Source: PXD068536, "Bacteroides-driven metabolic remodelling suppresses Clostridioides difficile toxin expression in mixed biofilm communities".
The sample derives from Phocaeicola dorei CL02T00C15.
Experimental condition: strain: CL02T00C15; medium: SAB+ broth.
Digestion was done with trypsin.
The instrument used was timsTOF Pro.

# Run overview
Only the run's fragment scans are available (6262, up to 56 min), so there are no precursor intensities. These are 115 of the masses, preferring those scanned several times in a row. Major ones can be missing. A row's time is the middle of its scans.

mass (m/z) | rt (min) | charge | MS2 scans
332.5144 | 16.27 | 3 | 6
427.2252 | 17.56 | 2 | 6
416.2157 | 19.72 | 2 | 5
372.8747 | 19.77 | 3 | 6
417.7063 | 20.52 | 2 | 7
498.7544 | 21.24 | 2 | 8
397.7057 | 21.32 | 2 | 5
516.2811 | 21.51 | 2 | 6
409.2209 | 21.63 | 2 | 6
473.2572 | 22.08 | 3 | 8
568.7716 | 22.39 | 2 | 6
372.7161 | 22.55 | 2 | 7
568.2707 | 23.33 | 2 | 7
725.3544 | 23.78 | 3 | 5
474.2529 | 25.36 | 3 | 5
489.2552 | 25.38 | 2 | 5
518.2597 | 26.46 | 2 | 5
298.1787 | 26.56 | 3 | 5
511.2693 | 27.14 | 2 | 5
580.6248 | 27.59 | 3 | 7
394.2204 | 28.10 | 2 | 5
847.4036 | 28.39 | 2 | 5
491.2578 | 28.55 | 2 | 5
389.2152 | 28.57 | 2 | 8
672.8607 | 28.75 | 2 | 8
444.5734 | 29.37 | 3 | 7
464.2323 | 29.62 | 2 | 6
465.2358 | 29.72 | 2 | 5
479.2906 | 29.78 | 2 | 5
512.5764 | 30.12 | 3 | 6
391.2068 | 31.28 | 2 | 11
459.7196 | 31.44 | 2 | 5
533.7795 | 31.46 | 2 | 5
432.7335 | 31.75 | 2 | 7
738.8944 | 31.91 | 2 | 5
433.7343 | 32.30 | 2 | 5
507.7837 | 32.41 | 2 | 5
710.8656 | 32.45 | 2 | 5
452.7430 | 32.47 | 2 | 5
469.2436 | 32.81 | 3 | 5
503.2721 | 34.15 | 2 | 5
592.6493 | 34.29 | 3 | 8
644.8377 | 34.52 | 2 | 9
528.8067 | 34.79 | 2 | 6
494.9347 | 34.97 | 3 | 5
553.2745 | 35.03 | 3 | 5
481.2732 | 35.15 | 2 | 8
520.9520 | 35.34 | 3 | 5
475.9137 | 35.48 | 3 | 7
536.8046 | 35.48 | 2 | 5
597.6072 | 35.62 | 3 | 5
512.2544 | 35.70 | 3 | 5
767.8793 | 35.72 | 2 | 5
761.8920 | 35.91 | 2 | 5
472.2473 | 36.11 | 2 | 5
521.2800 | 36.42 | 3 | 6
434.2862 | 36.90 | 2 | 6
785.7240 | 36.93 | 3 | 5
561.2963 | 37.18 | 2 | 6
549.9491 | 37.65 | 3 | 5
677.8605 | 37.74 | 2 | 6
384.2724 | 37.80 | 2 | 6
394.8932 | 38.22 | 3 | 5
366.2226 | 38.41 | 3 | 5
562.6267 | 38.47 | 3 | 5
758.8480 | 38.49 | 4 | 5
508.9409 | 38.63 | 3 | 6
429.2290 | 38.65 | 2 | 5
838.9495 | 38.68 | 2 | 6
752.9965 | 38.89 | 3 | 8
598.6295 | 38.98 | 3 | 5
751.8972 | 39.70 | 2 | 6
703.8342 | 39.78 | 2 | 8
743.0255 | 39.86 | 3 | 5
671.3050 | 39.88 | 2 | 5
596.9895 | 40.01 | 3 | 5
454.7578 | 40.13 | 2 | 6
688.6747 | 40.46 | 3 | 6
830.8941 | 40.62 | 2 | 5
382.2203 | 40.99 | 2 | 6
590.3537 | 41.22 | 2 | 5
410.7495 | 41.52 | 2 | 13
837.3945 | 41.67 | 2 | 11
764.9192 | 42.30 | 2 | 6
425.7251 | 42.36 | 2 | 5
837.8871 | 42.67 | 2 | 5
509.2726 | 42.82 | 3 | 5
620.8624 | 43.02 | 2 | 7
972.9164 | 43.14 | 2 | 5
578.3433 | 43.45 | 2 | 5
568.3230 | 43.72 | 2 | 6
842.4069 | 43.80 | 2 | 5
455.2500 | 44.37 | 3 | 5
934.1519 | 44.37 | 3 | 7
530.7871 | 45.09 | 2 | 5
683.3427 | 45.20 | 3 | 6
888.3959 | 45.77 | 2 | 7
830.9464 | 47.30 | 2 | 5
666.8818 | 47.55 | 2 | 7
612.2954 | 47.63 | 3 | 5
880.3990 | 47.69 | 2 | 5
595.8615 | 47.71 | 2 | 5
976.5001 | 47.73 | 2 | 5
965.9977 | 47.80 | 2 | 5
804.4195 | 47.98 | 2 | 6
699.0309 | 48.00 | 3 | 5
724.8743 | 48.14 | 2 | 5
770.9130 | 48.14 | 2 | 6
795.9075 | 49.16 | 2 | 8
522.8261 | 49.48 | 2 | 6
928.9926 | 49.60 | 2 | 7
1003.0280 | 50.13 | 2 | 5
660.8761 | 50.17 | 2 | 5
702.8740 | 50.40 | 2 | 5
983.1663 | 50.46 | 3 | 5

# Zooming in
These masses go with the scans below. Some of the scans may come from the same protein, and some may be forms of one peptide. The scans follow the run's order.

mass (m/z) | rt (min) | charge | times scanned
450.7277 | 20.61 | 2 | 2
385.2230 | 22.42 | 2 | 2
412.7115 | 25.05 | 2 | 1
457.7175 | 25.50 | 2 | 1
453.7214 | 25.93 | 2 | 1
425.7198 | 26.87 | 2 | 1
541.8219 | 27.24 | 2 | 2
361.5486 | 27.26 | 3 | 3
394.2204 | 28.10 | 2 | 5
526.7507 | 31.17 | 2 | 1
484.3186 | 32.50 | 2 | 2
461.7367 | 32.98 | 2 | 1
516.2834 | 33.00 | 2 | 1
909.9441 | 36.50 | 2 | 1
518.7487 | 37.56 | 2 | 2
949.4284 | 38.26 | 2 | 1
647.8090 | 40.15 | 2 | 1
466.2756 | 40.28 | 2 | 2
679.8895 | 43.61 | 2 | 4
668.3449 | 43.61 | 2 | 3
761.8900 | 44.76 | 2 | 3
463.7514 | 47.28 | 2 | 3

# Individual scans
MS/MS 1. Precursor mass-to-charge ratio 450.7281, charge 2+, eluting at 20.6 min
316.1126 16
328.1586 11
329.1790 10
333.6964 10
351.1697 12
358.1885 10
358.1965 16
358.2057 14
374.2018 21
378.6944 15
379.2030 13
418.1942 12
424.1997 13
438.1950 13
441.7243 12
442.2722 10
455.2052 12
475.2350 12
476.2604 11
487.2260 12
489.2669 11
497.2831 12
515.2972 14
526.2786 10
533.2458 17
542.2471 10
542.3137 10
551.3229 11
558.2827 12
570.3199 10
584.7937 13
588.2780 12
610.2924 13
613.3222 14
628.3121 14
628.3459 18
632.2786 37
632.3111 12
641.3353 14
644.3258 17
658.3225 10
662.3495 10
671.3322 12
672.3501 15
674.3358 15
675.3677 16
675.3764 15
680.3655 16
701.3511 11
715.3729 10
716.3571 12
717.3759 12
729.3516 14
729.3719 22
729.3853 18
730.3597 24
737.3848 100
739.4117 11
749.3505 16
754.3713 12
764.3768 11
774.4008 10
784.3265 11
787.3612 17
Peak assignments:
- 551.3229: y4
- 680.3655: y5 +E
- 737.3848: y6 +G
- 662.3495: y5-H2O
- 441.7243: prec-H2O^2+
Interpretation: YGEEFKK [fairly high, 95%]

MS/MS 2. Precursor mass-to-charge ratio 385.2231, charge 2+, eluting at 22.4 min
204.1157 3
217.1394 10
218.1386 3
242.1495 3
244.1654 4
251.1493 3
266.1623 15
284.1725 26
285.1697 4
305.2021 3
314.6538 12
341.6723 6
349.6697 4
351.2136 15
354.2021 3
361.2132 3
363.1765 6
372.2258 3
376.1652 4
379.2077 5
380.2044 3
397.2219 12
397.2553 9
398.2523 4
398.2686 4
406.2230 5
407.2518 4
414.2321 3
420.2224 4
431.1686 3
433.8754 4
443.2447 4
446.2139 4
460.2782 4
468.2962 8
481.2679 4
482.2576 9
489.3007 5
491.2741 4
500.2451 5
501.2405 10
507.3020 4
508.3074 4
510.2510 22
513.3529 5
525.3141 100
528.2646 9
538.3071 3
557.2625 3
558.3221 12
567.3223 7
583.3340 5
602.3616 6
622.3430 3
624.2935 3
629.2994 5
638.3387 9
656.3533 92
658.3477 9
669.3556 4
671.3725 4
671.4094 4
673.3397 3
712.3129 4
Peak assignments:
- 284.1725: y2 +HK
- 397.2553: y3 +L
- 468.2962: y4 +A
- 525.3141: y5 +G
- 656.3533: y6 +M
- 266.1623: y2-H2O
- 217.1394: a2
- 242.1495: internal GAL
- 251.1493: internal LH
- 379.2077: internal GALH
Interpretation: LMGALHK [high, 99%]

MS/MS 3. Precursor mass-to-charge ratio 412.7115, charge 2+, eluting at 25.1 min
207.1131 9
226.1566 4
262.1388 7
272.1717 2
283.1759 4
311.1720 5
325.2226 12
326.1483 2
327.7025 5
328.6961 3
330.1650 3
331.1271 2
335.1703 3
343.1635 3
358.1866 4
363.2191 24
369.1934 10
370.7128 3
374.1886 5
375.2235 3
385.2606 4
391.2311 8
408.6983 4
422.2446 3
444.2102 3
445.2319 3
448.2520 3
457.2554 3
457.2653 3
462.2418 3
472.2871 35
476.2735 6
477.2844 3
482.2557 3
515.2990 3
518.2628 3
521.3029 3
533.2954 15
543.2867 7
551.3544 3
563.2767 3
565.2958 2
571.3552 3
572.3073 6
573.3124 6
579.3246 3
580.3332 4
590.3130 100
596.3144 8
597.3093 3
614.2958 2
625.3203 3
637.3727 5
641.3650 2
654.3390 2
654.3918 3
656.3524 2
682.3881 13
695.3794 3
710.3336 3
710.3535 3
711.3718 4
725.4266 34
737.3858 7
Peak assignments:
- 262.1388: y2 +DK
- 375.2235: y3 +I
- 476.2735: y4 +T
- 533.2954: y5 +G
- 590.3130: y6 +G
- 737.3858: y7 +F
- 369.1934: y7^2+
- 563.2767: b6
- 572.3073: y6-H2O
- 207.1131: a2
- 330.1650: internal TID
Interpretation: SFGGTIDK [high, 99%]

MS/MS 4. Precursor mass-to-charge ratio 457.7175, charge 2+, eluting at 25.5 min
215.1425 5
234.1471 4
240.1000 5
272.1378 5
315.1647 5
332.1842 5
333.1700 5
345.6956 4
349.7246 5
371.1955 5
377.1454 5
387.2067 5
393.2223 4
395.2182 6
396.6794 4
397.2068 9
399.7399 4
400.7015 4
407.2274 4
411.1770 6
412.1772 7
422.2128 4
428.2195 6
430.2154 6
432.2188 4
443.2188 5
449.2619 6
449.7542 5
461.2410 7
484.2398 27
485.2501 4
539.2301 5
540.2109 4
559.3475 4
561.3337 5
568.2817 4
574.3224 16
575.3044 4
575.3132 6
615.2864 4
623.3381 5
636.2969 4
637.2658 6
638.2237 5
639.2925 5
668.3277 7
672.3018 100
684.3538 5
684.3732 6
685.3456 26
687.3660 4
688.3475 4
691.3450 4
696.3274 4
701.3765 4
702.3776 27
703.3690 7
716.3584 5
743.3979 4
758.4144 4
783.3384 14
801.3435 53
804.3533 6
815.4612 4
Peak assignments:
- 234.1471: y2 +SK
- 397.2068: y3 +Y
- 484.2398: y4 +S
- 615.2864: y5 +M
- 672.3018: y6 +G
- 801.3435: y7 +E
- 783.3384: y7-H2O
- 215.1425: a2
Interpretation: LEGMSYSK [high, 99%]

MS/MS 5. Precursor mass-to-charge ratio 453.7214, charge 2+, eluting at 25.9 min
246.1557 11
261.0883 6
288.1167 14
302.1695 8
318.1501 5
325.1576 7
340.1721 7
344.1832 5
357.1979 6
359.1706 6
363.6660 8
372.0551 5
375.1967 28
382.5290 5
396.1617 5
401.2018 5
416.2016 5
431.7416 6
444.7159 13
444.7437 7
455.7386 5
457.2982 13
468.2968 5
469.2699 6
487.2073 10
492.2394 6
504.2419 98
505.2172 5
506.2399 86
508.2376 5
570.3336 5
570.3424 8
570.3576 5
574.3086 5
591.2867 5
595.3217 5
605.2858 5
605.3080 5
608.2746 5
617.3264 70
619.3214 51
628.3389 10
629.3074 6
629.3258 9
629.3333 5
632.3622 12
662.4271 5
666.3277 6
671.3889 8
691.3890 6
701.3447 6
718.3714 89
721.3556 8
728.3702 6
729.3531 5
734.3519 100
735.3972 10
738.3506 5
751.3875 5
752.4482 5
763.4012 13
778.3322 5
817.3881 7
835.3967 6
Peak assignments:
- 246.1557: y2 +AR
- 375.1967: y3 +E
- 506.2399: y4 +M
- 619.3214: y5 +I
- 734.3519: y6 +D
- 835.3967: y7 +T
- 288.1167: b3 +ATD
- 401.2018: b4 +I
- 817.3881: y7-H2O
- 444.7159: prec-H2O^2+
Interpretation: ATDIMEAR [high, 99%]

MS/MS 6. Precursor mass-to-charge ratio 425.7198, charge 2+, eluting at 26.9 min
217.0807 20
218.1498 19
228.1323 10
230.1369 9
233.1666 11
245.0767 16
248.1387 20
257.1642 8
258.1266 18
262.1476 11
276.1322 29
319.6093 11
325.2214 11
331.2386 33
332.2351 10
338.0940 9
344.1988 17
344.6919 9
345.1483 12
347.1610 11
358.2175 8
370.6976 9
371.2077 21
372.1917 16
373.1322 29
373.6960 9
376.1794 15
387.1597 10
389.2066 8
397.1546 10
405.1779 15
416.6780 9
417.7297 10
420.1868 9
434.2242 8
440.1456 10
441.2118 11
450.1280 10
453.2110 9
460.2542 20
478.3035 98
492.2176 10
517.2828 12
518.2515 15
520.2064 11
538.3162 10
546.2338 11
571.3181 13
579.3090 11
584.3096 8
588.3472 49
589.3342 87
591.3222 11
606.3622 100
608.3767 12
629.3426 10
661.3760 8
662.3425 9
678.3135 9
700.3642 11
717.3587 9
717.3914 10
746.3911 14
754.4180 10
Peak assignments:
- 218.1498: y2 +AK
- 331.2386: y3 +I
- 478.3035: y4 +F
- 606.3622: y5 +Q
- 245.0767: b2 +DE
- 373.1322: b3 +Q
- 520.2064: b4 +F
- 589.3342: y5-NH3
- 717.3914: y6-H2O
- 217.0807: a2
- 405.1779: internal EQF
- 460.2542: internal QFIA
Interpretation: DEQFIAK [fairly high, 90%]

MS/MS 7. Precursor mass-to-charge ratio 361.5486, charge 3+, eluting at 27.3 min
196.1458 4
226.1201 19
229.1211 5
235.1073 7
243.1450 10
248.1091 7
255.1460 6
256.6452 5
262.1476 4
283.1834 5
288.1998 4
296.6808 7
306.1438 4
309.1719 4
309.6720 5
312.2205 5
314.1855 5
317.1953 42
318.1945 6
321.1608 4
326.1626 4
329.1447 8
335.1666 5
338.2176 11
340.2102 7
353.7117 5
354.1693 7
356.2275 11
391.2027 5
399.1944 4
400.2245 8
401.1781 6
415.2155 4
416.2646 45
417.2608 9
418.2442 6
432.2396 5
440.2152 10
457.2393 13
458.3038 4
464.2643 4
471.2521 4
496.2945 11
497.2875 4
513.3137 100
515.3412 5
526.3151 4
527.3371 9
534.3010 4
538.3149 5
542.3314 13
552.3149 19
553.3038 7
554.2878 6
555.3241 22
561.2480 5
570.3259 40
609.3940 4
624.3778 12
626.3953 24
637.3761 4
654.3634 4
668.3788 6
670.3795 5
Peak assignments:
- 317.1953: y3 +AAR
- 416.2646: y4 +V
- 513.3137: y5 +P
- 626.3953: y6 +L
- 329.1447: b3 +DVN
- 457.2393: b4 +K
- 229.1211: b4^2+
- 570.3259: b5 +L
- 496.2945: y5-NH3
- 440.2152: b4-NH3
- 552.3149: b5-H2O
- 553.3038: b5-NH3
- 542.3314: a5
- 243.1450: internal NK
- 356.2275: internal NKL
Interpretation: DVNKLPVAAR [high, 99%]

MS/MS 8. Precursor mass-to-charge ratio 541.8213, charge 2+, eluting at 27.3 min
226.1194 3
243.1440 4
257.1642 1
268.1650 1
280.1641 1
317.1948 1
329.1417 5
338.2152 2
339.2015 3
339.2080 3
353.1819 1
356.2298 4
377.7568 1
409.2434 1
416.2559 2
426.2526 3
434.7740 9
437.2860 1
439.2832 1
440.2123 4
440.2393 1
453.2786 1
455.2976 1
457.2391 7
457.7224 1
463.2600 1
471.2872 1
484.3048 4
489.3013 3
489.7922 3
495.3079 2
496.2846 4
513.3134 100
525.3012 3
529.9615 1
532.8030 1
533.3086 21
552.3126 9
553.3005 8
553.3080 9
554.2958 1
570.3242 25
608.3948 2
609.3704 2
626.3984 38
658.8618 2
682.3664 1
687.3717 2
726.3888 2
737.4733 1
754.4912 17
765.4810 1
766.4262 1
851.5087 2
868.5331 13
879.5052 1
Same neutral mass as scan 7, at another charge and at about the same time. Recurring here: that scan's b3, b4, b5, y3, y4, y5 and y6.
Peak assignments:
- 317.1948: y3 +AAR
- 416.2559: y4 +V
- 513.3134: y5 +P
- 257.1642: y5^2+
- 626.3984: y6 +L
- 754.4912: y7 +K
- 868.5331: y8 +N
- 434.7740: y8^2+
- 484.3048: y9^2+ +V
- 329.1417: b3 +DVN
- 457.2391: b4 +K
- 570.3242: b5 +L
- 496.2846: y5-NH3
- 609.3704: y6-NH3
- 737.4733: y7-NH3
- 851.5087: y8-NH3
- 426.2526: y8-NH3^2+
- 440.2123: b4-NH3
- 552.3126: b5-H2O
- 553.3005: b5-NH3
- 533.3086: prec-NH3^2+
- 243.1440: internal NK
- 268.1650: internal PVA
- 339.2015: internal PVAA
- 356.2298: internal NKL
- 453.2786: internal NKLP
- 455.2976: internal VNKL
Interpretation: DVNKLPVAAR [high, 99%]

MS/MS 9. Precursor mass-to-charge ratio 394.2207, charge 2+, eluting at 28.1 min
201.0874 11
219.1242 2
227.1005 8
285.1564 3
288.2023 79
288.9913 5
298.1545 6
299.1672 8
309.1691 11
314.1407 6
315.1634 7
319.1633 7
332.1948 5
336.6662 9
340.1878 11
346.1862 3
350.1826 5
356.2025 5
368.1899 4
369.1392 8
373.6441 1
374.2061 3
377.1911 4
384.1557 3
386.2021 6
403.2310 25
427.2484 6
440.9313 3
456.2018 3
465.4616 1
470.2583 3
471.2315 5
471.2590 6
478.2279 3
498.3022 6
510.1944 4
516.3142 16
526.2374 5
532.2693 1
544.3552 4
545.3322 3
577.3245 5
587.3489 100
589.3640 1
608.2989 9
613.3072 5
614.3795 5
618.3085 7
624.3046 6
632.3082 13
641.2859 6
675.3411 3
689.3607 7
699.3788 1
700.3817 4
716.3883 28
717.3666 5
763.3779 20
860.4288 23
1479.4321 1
Peak assignments:
- 288.2023: y2 +IR
- 403.2310: y3 +D
- 516.3142: y4 +I
- 587.3489: y5 +A
- 716.3883: y6 +E
- 201.0874: b2 +AE
- 613.3072: b6
- 386.2021: y3-NH3
- 498.3022: y4-H2O
- 699.3788: y6-NH3
- 350.1826: y6-NH3^2+
Interpretation: AEAIDIR [high, 99%]

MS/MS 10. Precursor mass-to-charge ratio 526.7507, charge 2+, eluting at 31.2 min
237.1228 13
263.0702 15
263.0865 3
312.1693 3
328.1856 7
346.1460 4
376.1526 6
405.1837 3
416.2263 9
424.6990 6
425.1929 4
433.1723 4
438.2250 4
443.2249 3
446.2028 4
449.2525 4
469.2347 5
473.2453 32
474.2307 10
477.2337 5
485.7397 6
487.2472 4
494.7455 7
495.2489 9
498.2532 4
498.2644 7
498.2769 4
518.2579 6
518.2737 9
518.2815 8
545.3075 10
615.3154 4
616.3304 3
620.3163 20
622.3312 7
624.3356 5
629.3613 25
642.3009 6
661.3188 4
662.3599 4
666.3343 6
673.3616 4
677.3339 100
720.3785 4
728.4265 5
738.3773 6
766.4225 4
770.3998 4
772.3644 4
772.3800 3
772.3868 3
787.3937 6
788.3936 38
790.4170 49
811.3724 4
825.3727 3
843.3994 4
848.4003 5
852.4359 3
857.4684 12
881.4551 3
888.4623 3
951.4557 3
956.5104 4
Peak assignments:
- 416.2263: y4
- 473.2453: y5 +G
- 237.1228: y5^2+
- 620.3163: y6 +F
- 677.3339: y7 +G
- 790.4170: y8 +I
- 469.2347: y9^2+ +M[Oxidation]
- 263.0702: b2 +DM[Oxidation]
- 376.1526: b3 +I
- 433.1723: b4 +G
- 494.7455: prec-CH4SO^2+
- 495.2489: prec-CH4SO^2+ isotope
Interpretation: DM[Oxidation]IGFGGSPR [fairly high, 90%]

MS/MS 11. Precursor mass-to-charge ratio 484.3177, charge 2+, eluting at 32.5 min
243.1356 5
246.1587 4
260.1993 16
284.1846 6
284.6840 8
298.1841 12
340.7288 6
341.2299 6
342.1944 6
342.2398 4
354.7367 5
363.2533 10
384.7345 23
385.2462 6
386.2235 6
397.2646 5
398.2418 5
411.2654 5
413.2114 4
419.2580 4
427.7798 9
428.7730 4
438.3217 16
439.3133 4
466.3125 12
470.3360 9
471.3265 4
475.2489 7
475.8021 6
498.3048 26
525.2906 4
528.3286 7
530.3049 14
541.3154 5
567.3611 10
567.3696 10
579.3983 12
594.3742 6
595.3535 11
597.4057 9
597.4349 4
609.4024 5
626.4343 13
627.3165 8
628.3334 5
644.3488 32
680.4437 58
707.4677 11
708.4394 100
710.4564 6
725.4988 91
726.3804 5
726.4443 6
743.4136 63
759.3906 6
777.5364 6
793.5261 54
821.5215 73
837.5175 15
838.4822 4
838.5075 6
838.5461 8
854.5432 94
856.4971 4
Peak assignments:
- 260.1993: y2 +LK
- 470.3360: y4 +PI
- 626.4343: y5 +R
- 725.4988: y6 +V
- 363.2533: y6^2+
- 854.5432: y7 +E
- 427.7798: y7^2+
- 243.1356: b2 +IE
- 498.3048: b4 +VR
- 595.3535: b5 +P
- 298.1841: b5^2+
- 708.4394: b6 +I
- 821.5215: b7 +L
- 411.2654: b7^2+
- 609.4024: y5-NH3
- 354.7367: y6-NH3^2+
- 837.5175: y7-NH3
- 419.2580: y7-NH3^2+
- 567.3611: a5
- 680.4437: a6
- 793.5261: a7
- 475.8021: prec-NH3^2+
- 466.3125: internal VRPI
Interpretation: IEVRPILK [high, 99%]
Looks chimeric with: LIVNGNAIR [z=2] - y5 530.3049, y6 644.3488, y7 743.4136, y8 856.4971

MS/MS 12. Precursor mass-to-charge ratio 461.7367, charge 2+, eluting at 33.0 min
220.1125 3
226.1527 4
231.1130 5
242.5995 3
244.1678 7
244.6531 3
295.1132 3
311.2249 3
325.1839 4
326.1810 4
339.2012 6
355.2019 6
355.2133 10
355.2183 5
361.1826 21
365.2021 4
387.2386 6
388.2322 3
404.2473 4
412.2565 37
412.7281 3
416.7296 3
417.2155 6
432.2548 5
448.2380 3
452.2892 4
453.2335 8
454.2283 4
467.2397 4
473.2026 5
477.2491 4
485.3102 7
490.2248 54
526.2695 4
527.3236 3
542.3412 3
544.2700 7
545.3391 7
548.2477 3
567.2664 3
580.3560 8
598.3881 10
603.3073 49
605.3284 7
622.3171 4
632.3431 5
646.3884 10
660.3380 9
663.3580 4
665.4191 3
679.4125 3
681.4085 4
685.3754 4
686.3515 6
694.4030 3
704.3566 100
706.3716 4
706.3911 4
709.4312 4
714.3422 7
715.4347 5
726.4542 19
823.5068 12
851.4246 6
Peak assignments:
- 361.1826: y3 +ADR
- 490.2248: y4 +E
- 603.3073: y5 +L
- 704.3566: y6 +T
- 851.4246: y7 +F
- 473.2026: y4-NH3
- 686.3515: y6-H2O
- 417.2155: y7-H2O^2+
- 544.2700: b5-H2O
Interpretation: AFTLEADR [high, 99%]

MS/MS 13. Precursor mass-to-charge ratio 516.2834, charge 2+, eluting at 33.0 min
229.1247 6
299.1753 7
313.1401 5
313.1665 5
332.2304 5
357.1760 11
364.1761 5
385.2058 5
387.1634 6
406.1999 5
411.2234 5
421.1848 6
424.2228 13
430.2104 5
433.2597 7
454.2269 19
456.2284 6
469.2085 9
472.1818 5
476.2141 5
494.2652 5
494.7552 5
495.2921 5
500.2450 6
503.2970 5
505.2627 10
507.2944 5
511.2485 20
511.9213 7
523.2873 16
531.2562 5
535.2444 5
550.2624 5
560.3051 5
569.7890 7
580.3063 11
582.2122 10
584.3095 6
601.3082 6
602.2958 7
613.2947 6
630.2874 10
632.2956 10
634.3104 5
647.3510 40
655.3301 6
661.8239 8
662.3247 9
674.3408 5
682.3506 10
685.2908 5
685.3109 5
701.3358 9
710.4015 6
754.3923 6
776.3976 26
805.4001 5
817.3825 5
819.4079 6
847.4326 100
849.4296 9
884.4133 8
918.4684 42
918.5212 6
Peak assignments:
- 647.3510: y6
- 776.3976: y7 +E
- 847.4326: y8 +A
- 424.2228: y8^2+
- 918.4684: y9 +A
- 385.2058: b4
- 630.2874: b6 +MN
- 701.3358: b7 +A
- 602.2958: a6
- 430.2104: internal MNAL
Interpretation: LAAEMNALAK [high, 99%]

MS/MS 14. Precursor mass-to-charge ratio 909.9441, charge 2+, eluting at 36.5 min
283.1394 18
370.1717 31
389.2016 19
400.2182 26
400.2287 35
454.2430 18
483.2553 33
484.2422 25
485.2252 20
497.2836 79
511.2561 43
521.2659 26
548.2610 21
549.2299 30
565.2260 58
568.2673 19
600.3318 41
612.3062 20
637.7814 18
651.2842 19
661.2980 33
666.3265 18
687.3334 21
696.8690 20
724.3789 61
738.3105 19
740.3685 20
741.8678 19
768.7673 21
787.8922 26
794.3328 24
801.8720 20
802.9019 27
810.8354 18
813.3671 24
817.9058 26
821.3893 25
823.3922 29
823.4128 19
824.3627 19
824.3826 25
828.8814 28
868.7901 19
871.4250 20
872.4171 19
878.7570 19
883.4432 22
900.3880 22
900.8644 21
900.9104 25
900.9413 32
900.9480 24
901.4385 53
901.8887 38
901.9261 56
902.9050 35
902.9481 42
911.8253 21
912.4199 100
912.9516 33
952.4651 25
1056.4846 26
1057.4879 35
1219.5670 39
Peak assignments:
- 400.2287: y4
- 497.2836: y5 +P
- 740.3685: y7 +NE
- 871.4250: y8 +M
- 1056.4846: y10 +GQ
- 1219.5670: y11 +Y
- 600.3318: b6
- 370.1717: b4-H2O
- 483.2553: b5-H2O
- 484.2422: b5-NH3
- 900.9413: prec-H2O^2+
- 901.4385: prec-NH3^2+
Interpretation: SQATLVYGQMNEPPGAR [fairly high, 90%]

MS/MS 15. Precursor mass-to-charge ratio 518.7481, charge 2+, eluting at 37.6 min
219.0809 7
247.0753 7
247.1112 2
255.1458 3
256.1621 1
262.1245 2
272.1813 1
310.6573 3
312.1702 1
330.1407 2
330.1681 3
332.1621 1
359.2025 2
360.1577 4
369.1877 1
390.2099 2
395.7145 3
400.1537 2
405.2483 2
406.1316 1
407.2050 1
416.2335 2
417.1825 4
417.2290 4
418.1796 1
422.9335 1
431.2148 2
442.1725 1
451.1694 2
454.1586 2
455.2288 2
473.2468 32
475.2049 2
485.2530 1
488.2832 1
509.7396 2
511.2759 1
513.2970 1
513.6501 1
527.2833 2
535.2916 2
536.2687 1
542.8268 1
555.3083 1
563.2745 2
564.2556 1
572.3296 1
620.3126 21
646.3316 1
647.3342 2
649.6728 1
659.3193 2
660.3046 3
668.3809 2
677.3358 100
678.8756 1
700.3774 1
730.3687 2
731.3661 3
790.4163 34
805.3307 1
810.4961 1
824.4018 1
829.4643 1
Compared with scan 10, this peptide measures about 16.01 Da lighter. The peaks in common include that scan's y4, y5, y6, y7 and y8.
Peak assignments:
- 359.2025: y3 +SPR
- 416.2335: y4 +G
- 473.2468: y5 +G
- 620.3126: y6 +F
- 310.6573: y6^2+
- 677.3358: y7 +G
- 790.4163: y8 +I
- 395.7145: y8^2+
- 247.0753: b2 +DM
- 360.1577: b3 +I
- 417.1825: b4 +G
- 564.2556: b5 +F
- 255.1458: y2-NH3
- 455.2288: y5-H2O
- 659.3193: y7-H2O
- 660.3046: y7-NH3
- 330.1681: y7-H2O^2+
- 219.0809: a2
- 332.1621: a3
- 509.7396: prec-H2O^2+
Interpretation: DMIGFGGSPR [high, 99%]

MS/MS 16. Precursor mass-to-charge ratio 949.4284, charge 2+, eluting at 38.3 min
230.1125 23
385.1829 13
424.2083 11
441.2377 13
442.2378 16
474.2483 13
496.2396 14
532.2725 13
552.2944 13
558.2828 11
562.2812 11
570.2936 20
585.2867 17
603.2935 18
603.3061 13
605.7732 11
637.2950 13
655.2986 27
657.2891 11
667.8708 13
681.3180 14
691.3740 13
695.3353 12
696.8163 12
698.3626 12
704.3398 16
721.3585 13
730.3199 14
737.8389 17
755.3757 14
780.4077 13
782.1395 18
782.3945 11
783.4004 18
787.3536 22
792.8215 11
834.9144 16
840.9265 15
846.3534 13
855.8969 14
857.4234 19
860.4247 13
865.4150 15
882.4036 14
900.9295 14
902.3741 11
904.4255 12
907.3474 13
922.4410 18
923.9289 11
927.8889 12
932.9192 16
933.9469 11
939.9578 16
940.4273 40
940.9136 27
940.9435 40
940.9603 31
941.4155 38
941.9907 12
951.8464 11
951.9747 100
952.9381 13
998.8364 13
Peak assignments:
- 496.2396: y4
- 603.2935: b6
- 585.2867: b6-H2O
- 940.4273: prec-H2O^2+
- 940.9136: prec-NH3^2+
- 941.4155: prec-NH3^2+ isotope
Interpretation: LSETATNYTEYEFSDK [low, 60%]; or other [low, 40%]

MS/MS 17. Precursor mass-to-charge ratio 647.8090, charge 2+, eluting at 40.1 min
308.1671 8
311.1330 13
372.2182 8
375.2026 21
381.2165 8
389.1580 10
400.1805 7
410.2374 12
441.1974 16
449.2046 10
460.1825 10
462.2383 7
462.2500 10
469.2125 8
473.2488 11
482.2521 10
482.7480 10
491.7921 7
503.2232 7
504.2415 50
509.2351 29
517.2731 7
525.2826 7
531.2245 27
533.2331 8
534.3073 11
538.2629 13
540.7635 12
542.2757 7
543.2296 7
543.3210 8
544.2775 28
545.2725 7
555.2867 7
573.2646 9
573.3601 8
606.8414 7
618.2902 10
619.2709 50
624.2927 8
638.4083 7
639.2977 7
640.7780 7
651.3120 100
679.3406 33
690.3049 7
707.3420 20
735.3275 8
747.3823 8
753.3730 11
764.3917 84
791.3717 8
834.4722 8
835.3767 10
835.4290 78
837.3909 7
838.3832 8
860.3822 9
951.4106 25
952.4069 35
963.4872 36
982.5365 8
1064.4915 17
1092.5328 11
Peak assignments:
- 375.2026: y3 +EAR
- 504.2415: y4 +E
- 651.3120: y5 +F
- 764.3917: y6 +L
- 835.4290: y7 +A
- 963.4872: y8 +Q
- 482.2521: y8^2+
- 1092.5328: y9 +E
- 460.1825: b4
- 531.2245: b5 +A
- 791.3717: b7 +LF
- 473.2488: y8-H2O^2+
- 538.2629: y9-NH3^2+
- 639.2977: prec-NH3^2+
Interpretation: AMEQALFEEAR [high, 99%]

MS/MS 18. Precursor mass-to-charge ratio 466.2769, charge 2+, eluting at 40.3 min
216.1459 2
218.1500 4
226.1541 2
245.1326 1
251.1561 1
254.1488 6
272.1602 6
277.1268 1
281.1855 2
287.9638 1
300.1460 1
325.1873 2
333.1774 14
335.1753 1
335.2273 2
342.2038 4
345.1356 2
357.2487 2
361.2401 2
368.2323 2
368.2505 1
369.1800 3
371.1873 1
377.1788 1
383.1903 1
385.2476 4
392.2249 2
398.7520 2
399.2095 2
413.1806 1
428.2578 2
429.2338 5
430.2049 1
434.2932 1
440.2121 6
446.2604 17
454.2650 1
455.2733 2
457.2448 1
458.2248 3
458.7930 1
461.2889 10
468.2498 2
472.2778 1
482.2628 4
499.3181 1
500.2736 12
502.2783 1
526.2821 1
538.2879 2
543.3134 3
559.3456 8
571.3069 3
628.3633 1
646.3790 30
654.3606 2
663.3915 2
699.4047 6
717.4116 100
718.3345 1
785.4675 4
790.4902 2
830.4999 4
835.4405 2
Peak assignments:
- 218.1500: y2 +AK
- 333.1774: y3 +D
- 446.2604: y4 +I
- 559.3456: y5 +L
- 646.3790: y6 +S
- 717.4116: y7 +A
- 830.4999: y8 +L
- 429.2338: y4-NH3
- 628.3633: y6-H2O
- 699.4047: y7-H2O
- 254.1488: internal LAS-H2O
- 272.1602: internal LAS
- 342.2038: internal LID
- 385.2476: internal LASL
Interpretation: TLASLIDAK [high, 99%]

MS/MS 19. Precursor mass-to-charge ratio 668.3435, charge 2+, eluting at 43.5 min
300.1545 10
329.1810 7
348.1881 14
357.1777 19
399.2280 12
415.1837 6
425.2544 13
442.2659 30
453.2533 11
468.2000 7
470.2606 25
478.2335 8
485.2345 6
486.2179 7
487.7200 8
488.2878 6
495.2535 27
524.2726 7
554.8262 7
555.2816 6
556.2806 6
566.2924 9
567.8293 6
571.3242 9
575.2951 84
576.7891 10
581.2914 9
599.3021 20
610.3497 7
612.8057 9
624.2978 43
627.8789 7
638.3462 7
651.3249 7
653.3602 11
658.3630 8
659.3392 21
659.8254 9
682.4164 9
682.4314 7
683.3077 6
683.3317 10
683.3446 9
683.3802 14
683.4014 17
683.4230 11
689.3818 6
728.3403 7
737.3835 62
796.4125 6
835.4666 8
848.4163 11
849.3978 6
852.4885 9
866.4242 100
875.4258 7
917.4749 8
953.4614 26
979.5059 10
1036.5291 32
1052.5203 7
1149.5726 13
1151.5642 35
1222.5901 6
Peak assignments:
- 348.1881: y3 +NSK
- 495.2535: y4 +F
- 624.2978: y5 +E
- 737.3835: y6 +L
- 866.4242: y7 +E
- 979.5059: y8 +I
- 1036.5291: y9 +G
- 1151.5642: y10 +D
- 1222.5901: y11 +A
- 300.1545: b3 +LAD
- 357.1777: b4 +G
- 470.2606: b5 +I
- 599.3021: b6 +E
- 478.2335: y4-NH3
- 848.4163: y7-H2O
- 849.3978: y7-NH3
- 581.2914: b6-H2O
- 329.1810: a4
- 442.2659: a5
- 659.3392: prec-H2O^2+
- 659.8254: prec-NH3^2+
- 415.1837: internal DGIE
Interpretation: LADGIELEFNSK [high, 99%]

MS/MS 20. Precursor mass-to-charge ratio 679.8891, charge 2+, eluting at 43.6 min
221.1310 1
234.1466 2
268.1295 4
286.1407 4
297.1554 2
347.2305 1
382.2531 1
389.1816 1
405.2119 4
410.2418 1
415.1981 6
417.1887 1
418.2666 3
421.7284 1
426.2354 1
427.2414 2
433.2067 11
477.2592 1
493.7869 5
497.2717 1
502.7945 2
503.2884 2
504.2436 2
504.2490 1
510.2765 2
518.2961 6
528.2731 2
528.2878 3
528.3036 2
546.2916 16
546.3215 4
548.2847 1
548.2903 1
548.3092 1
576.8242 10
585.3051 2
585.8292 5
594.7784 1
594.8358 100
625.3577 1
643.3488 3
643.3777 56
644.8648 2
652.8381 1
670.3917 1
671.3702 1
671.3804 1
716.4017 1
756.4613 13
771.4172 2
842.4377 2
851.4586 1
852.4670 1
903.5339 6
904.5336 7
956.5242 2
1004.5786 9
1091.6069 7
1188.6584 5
Peak assignments:
- 234.1466: y2 +SK
- 347.2305: y3 +I
- 418.2666: y4 +A
- 546.3215: y5 +Q
- 643.3777: y6 +P
- 756.4613: y7 +I
- 903.5339: y8 +F
- 1004.5786: y9 +T
- 502.7945: y9^2+
- 1091.6069: y10 +S
- 1188.6584: y11 +P
- 594.8358: y11^2+
- 716.4017: b7
- 528.3036: y5-H2O
- 625.3577: y6-H2O
- 493.7869: y9-H2O^2+
- 585.8292: y11-H2O^2+
- 585.3051: b6-H2O
- 671.3702: prec-NH3^2+
- 268.1295: internal PST-H2O
- 286.1407: internal PST
- 297.1554: internal PQA
- 410.2418: internal IPQA
- 433.2067: internal PSTF
- 497.2717: internal PQAIS
- 546.2916: internal PSTFI
- 643.3488: internal PSTFIP
Interpretation: AVPSTFIPQAISK [high, 99%]

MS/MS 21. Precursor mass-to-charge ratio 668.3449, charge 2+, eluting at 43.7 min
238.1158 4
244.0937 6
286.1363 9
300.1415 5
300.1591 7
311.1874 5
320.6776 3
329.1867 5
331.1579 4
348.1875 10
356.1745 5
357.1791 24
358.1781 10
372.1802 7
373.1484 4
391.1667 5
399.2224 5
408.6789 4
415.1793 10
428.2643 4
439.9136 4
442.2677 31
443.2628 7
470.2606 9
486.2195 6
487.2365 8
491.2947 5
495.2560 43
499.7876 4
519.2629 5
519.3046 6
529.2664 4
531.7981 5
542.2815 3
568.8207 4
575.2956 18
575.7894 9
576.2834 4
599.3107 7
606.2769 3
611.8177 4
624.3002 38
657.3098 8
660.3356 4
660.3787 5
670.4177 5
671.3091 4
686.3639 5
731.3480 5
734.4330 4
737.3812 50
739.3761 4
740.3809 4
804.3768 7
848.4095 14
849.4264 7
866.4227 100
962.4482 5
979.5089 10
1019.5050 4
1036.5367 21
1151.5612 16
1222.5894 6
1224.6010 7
The same precursor as scan 19 and at about the same time. Recurring here: that scan's y4, y5, y6, y7, y8, y9, y10 and y11.
Peak assignments:
- 348.1875: y3 +NSK
- 495.2560: y4 +F
- 624.3002: y5 +E
- 737.3812: y6 +L
- 866.4227: y7 +E
- 979.5089: y8 +I
- 1036.5367: y9 +G
- 1151.5612: y10 +D
- 576.2834: y10^2+
- 1222.5894: y11 +A
- 300.1591: b3 +LAD
- 357.1791: b4 +G
- 470.2606: b5 +I
- 599.3107: b6 +E
- 331.1579: y3-NH3
- 848.4095: y7-H2O
- 1019.5050: y9-NH3
- 442.2677: a5
- 244.0937: internal ADG
- 415.1793: internal DGIE
Interpretation: LADGIELEFNSK [high, 99%]

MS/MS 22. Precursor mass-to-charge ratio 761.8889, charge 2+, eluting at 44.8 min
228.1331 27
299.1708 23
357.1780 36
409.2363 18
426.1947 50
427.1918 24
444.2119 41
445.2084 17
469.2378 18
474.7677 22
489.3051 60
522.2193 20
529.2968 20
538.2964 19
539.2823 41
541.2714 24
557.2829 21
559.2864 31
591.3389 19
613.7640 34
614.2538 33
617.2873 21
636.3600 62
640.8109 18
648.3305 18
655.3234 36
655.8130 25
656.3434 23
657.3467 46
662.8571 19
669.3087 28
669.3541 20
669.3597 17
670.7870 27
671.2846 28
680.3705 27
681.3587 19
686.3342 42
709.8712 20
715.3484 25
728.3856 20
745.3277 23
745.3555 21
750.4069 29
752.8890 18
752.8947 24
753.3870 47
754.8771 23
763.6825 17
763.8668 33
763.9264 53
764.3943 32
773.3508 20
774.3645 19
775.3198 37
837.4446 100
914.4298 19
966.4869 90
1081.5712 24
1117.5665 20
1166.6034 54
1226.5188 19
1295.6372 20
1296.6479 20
Peak assignments:
- 489.3051: y4
- 636.3600: y5 +F
- 750.4069: y6 +N
- 837.4446: y7 +S
- 966.4869: y8 +E
- 1166.6034: y10 +SI
- 1295.6372: y11 +E
- 648.3305: y11^2+
- 228.1331: b2 +NI
- 357.1780: b3 +E
- 444.2119: b4 +S
- 557.2829: b5 +I
- 686.3342: b6 +E
- 426.1947: b4-H2O
- 539.2823: b5-H2O
- 669.3087: b6-NH3
- 529.2968: a5
- 752.8890: prec-H2O^2+
- 753.3870: prec-NH3^2+
- 1296.6479: y11 isotope
Interpretation: NIESIESNFTQIK [high, 99%]

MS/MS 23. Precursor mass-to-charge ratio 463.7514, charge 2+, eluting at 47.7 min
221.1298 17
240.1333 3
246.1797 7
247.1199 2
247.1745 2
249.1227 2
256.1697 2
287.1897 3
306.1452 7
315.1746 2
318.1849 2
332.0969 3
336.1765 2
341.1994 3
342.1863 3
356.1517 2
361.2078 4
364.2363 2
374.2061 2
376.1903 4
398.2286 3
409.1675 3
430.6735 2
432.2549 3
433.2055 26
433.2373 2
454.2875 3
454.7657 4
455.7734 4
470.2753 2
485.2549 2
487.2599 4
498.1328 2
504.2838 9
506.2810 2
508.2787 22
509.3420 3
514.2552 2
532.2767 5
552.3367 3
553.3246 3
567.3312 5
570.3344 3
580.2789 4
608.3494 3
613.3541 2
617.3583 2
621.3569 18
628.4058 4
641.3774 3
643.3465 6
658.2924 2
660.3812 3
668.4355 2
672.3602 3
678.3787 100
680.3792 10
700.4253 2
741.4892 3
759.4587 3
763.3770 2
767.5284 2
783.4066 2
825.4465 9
Peak assignments:
- 246.1797: y2 +VK
- 361.2078: y3 +D
- 621.3569: y5 +FL
- 306.1452: b3 +FAS
Interpretation: FASFLDVK [fairly high, 85%]; or other [very low, 15%]

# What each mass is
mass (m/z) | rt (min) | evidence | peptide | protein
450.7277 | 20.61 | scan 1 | YGEEFKK | atpD
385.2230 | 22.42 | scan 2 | LMGALHK | rplT
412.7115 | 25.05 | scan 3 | SFGGTIDK | Efflux RND transporter periplasmic adaptor subunit (A0AAE4LVJ3)
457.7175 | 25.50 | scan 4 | LEGMSYSK | rplT
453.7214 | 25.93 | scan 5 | ATDIMEAR | AAA domain-containing protein (A0A076IS36)
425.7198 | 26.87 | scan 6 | DEQFIAK | AAA domain-containing protein (A0A076IS36)
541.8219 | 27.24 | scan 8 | DVNKLPVAAR | PepSY-like domain-containing protein (A0A076IPP3)
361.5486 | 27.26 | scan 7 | DVNKLPVAAR | PepSY-like domain-containing protein (A0A076IPP3)
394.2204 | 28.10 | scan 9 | AEAIDIR | AAA domain-containing protein (A0A076IS36)
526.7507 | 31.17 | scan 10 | DM[Oxidation]IGFGGSPR | AAA domain-containing protein (A0A076IS36)
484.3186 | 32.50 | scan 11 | IEVRPILK | AAA domain-containing protein (A0A076IS36)
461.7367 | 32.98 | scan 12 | AFTLEADR | DUF4251 domain-containing protein (A0A076J704)
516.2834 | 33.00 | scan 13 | LAAEMNALAK | DUF4369 domain-containing protein (A0AA37KJ71)
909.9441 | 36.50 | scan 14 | SQATLVYGQMNEPPGAR | atpD
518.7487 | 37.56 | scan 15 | DMIGFGGSPR | AAA domain-containing protein (A0A076IS36)
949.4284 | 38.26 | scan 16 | LSETATNYTEYEFSDK (uncertain) | Outer membrane lipoprotein carrier protein LolA (A0A858XSI4), if the peptide is right
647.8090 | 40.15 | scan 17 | AMEQALFEEAR | DUF4251 domain-containing protein (A0A076J704)
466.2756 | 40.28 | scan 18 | TLASLIDAK | AAA domain-containing protein (A0A076IS36)
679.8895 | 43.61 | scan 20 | AVPSTFIPQAISK | PepSY-like domain-containing protein (A0A076IPP3)
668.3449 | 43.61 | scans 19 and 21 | LADGIELEFNSK | PepSY-like domain-containing protein (A0A076IPP3)
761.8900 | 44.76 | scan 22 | NIESIESNFTQIK | Outer membrane lipoprotein carrier protein LolA (A0A858XSI4)
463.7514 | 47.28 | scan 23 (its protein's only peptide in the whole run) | FASFLDVK | DUF4007 family protein (A0A5M5ZMN8) (rests on one peptide)

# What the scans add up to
- Scans 1 and 14: 2 peptides of ATP synthase subunit beta (atpD, A0A076J3L9). These scans cover residues 211-217 and 237-253 of its 511 residues.
- Scans 2 and 4: 2 peptides of Large ribosomal subunit protein bL20 (rplT, A0A5C6KU73). These scans cover residues 71-85 of its 116 residues.
- Scans 5, 6, 9, 10, 11, 15 and 18: 6 peptides of AAA domain-containing protein (CE91St7_36950, A0A076IS36). These scans cover residues 2-8, 68-76, 101-107, 206-221 and 257-266 of its 331 residues.
- Scans 7, 8, 19, 20 and 21: 3 peptides of PepSY-like domain-containing protein (DWW04_04355, A0A076IPP3). These scans cover residues 27-36, 67-78 and 90-102 of its 146 residues.
- Scans 12 and 17: 2 peptides of DUF4251 domain-containing protein (CE91St7_29050, A0A076J704). These scans cover residues 39-49 and 56-63 of its 185 residues.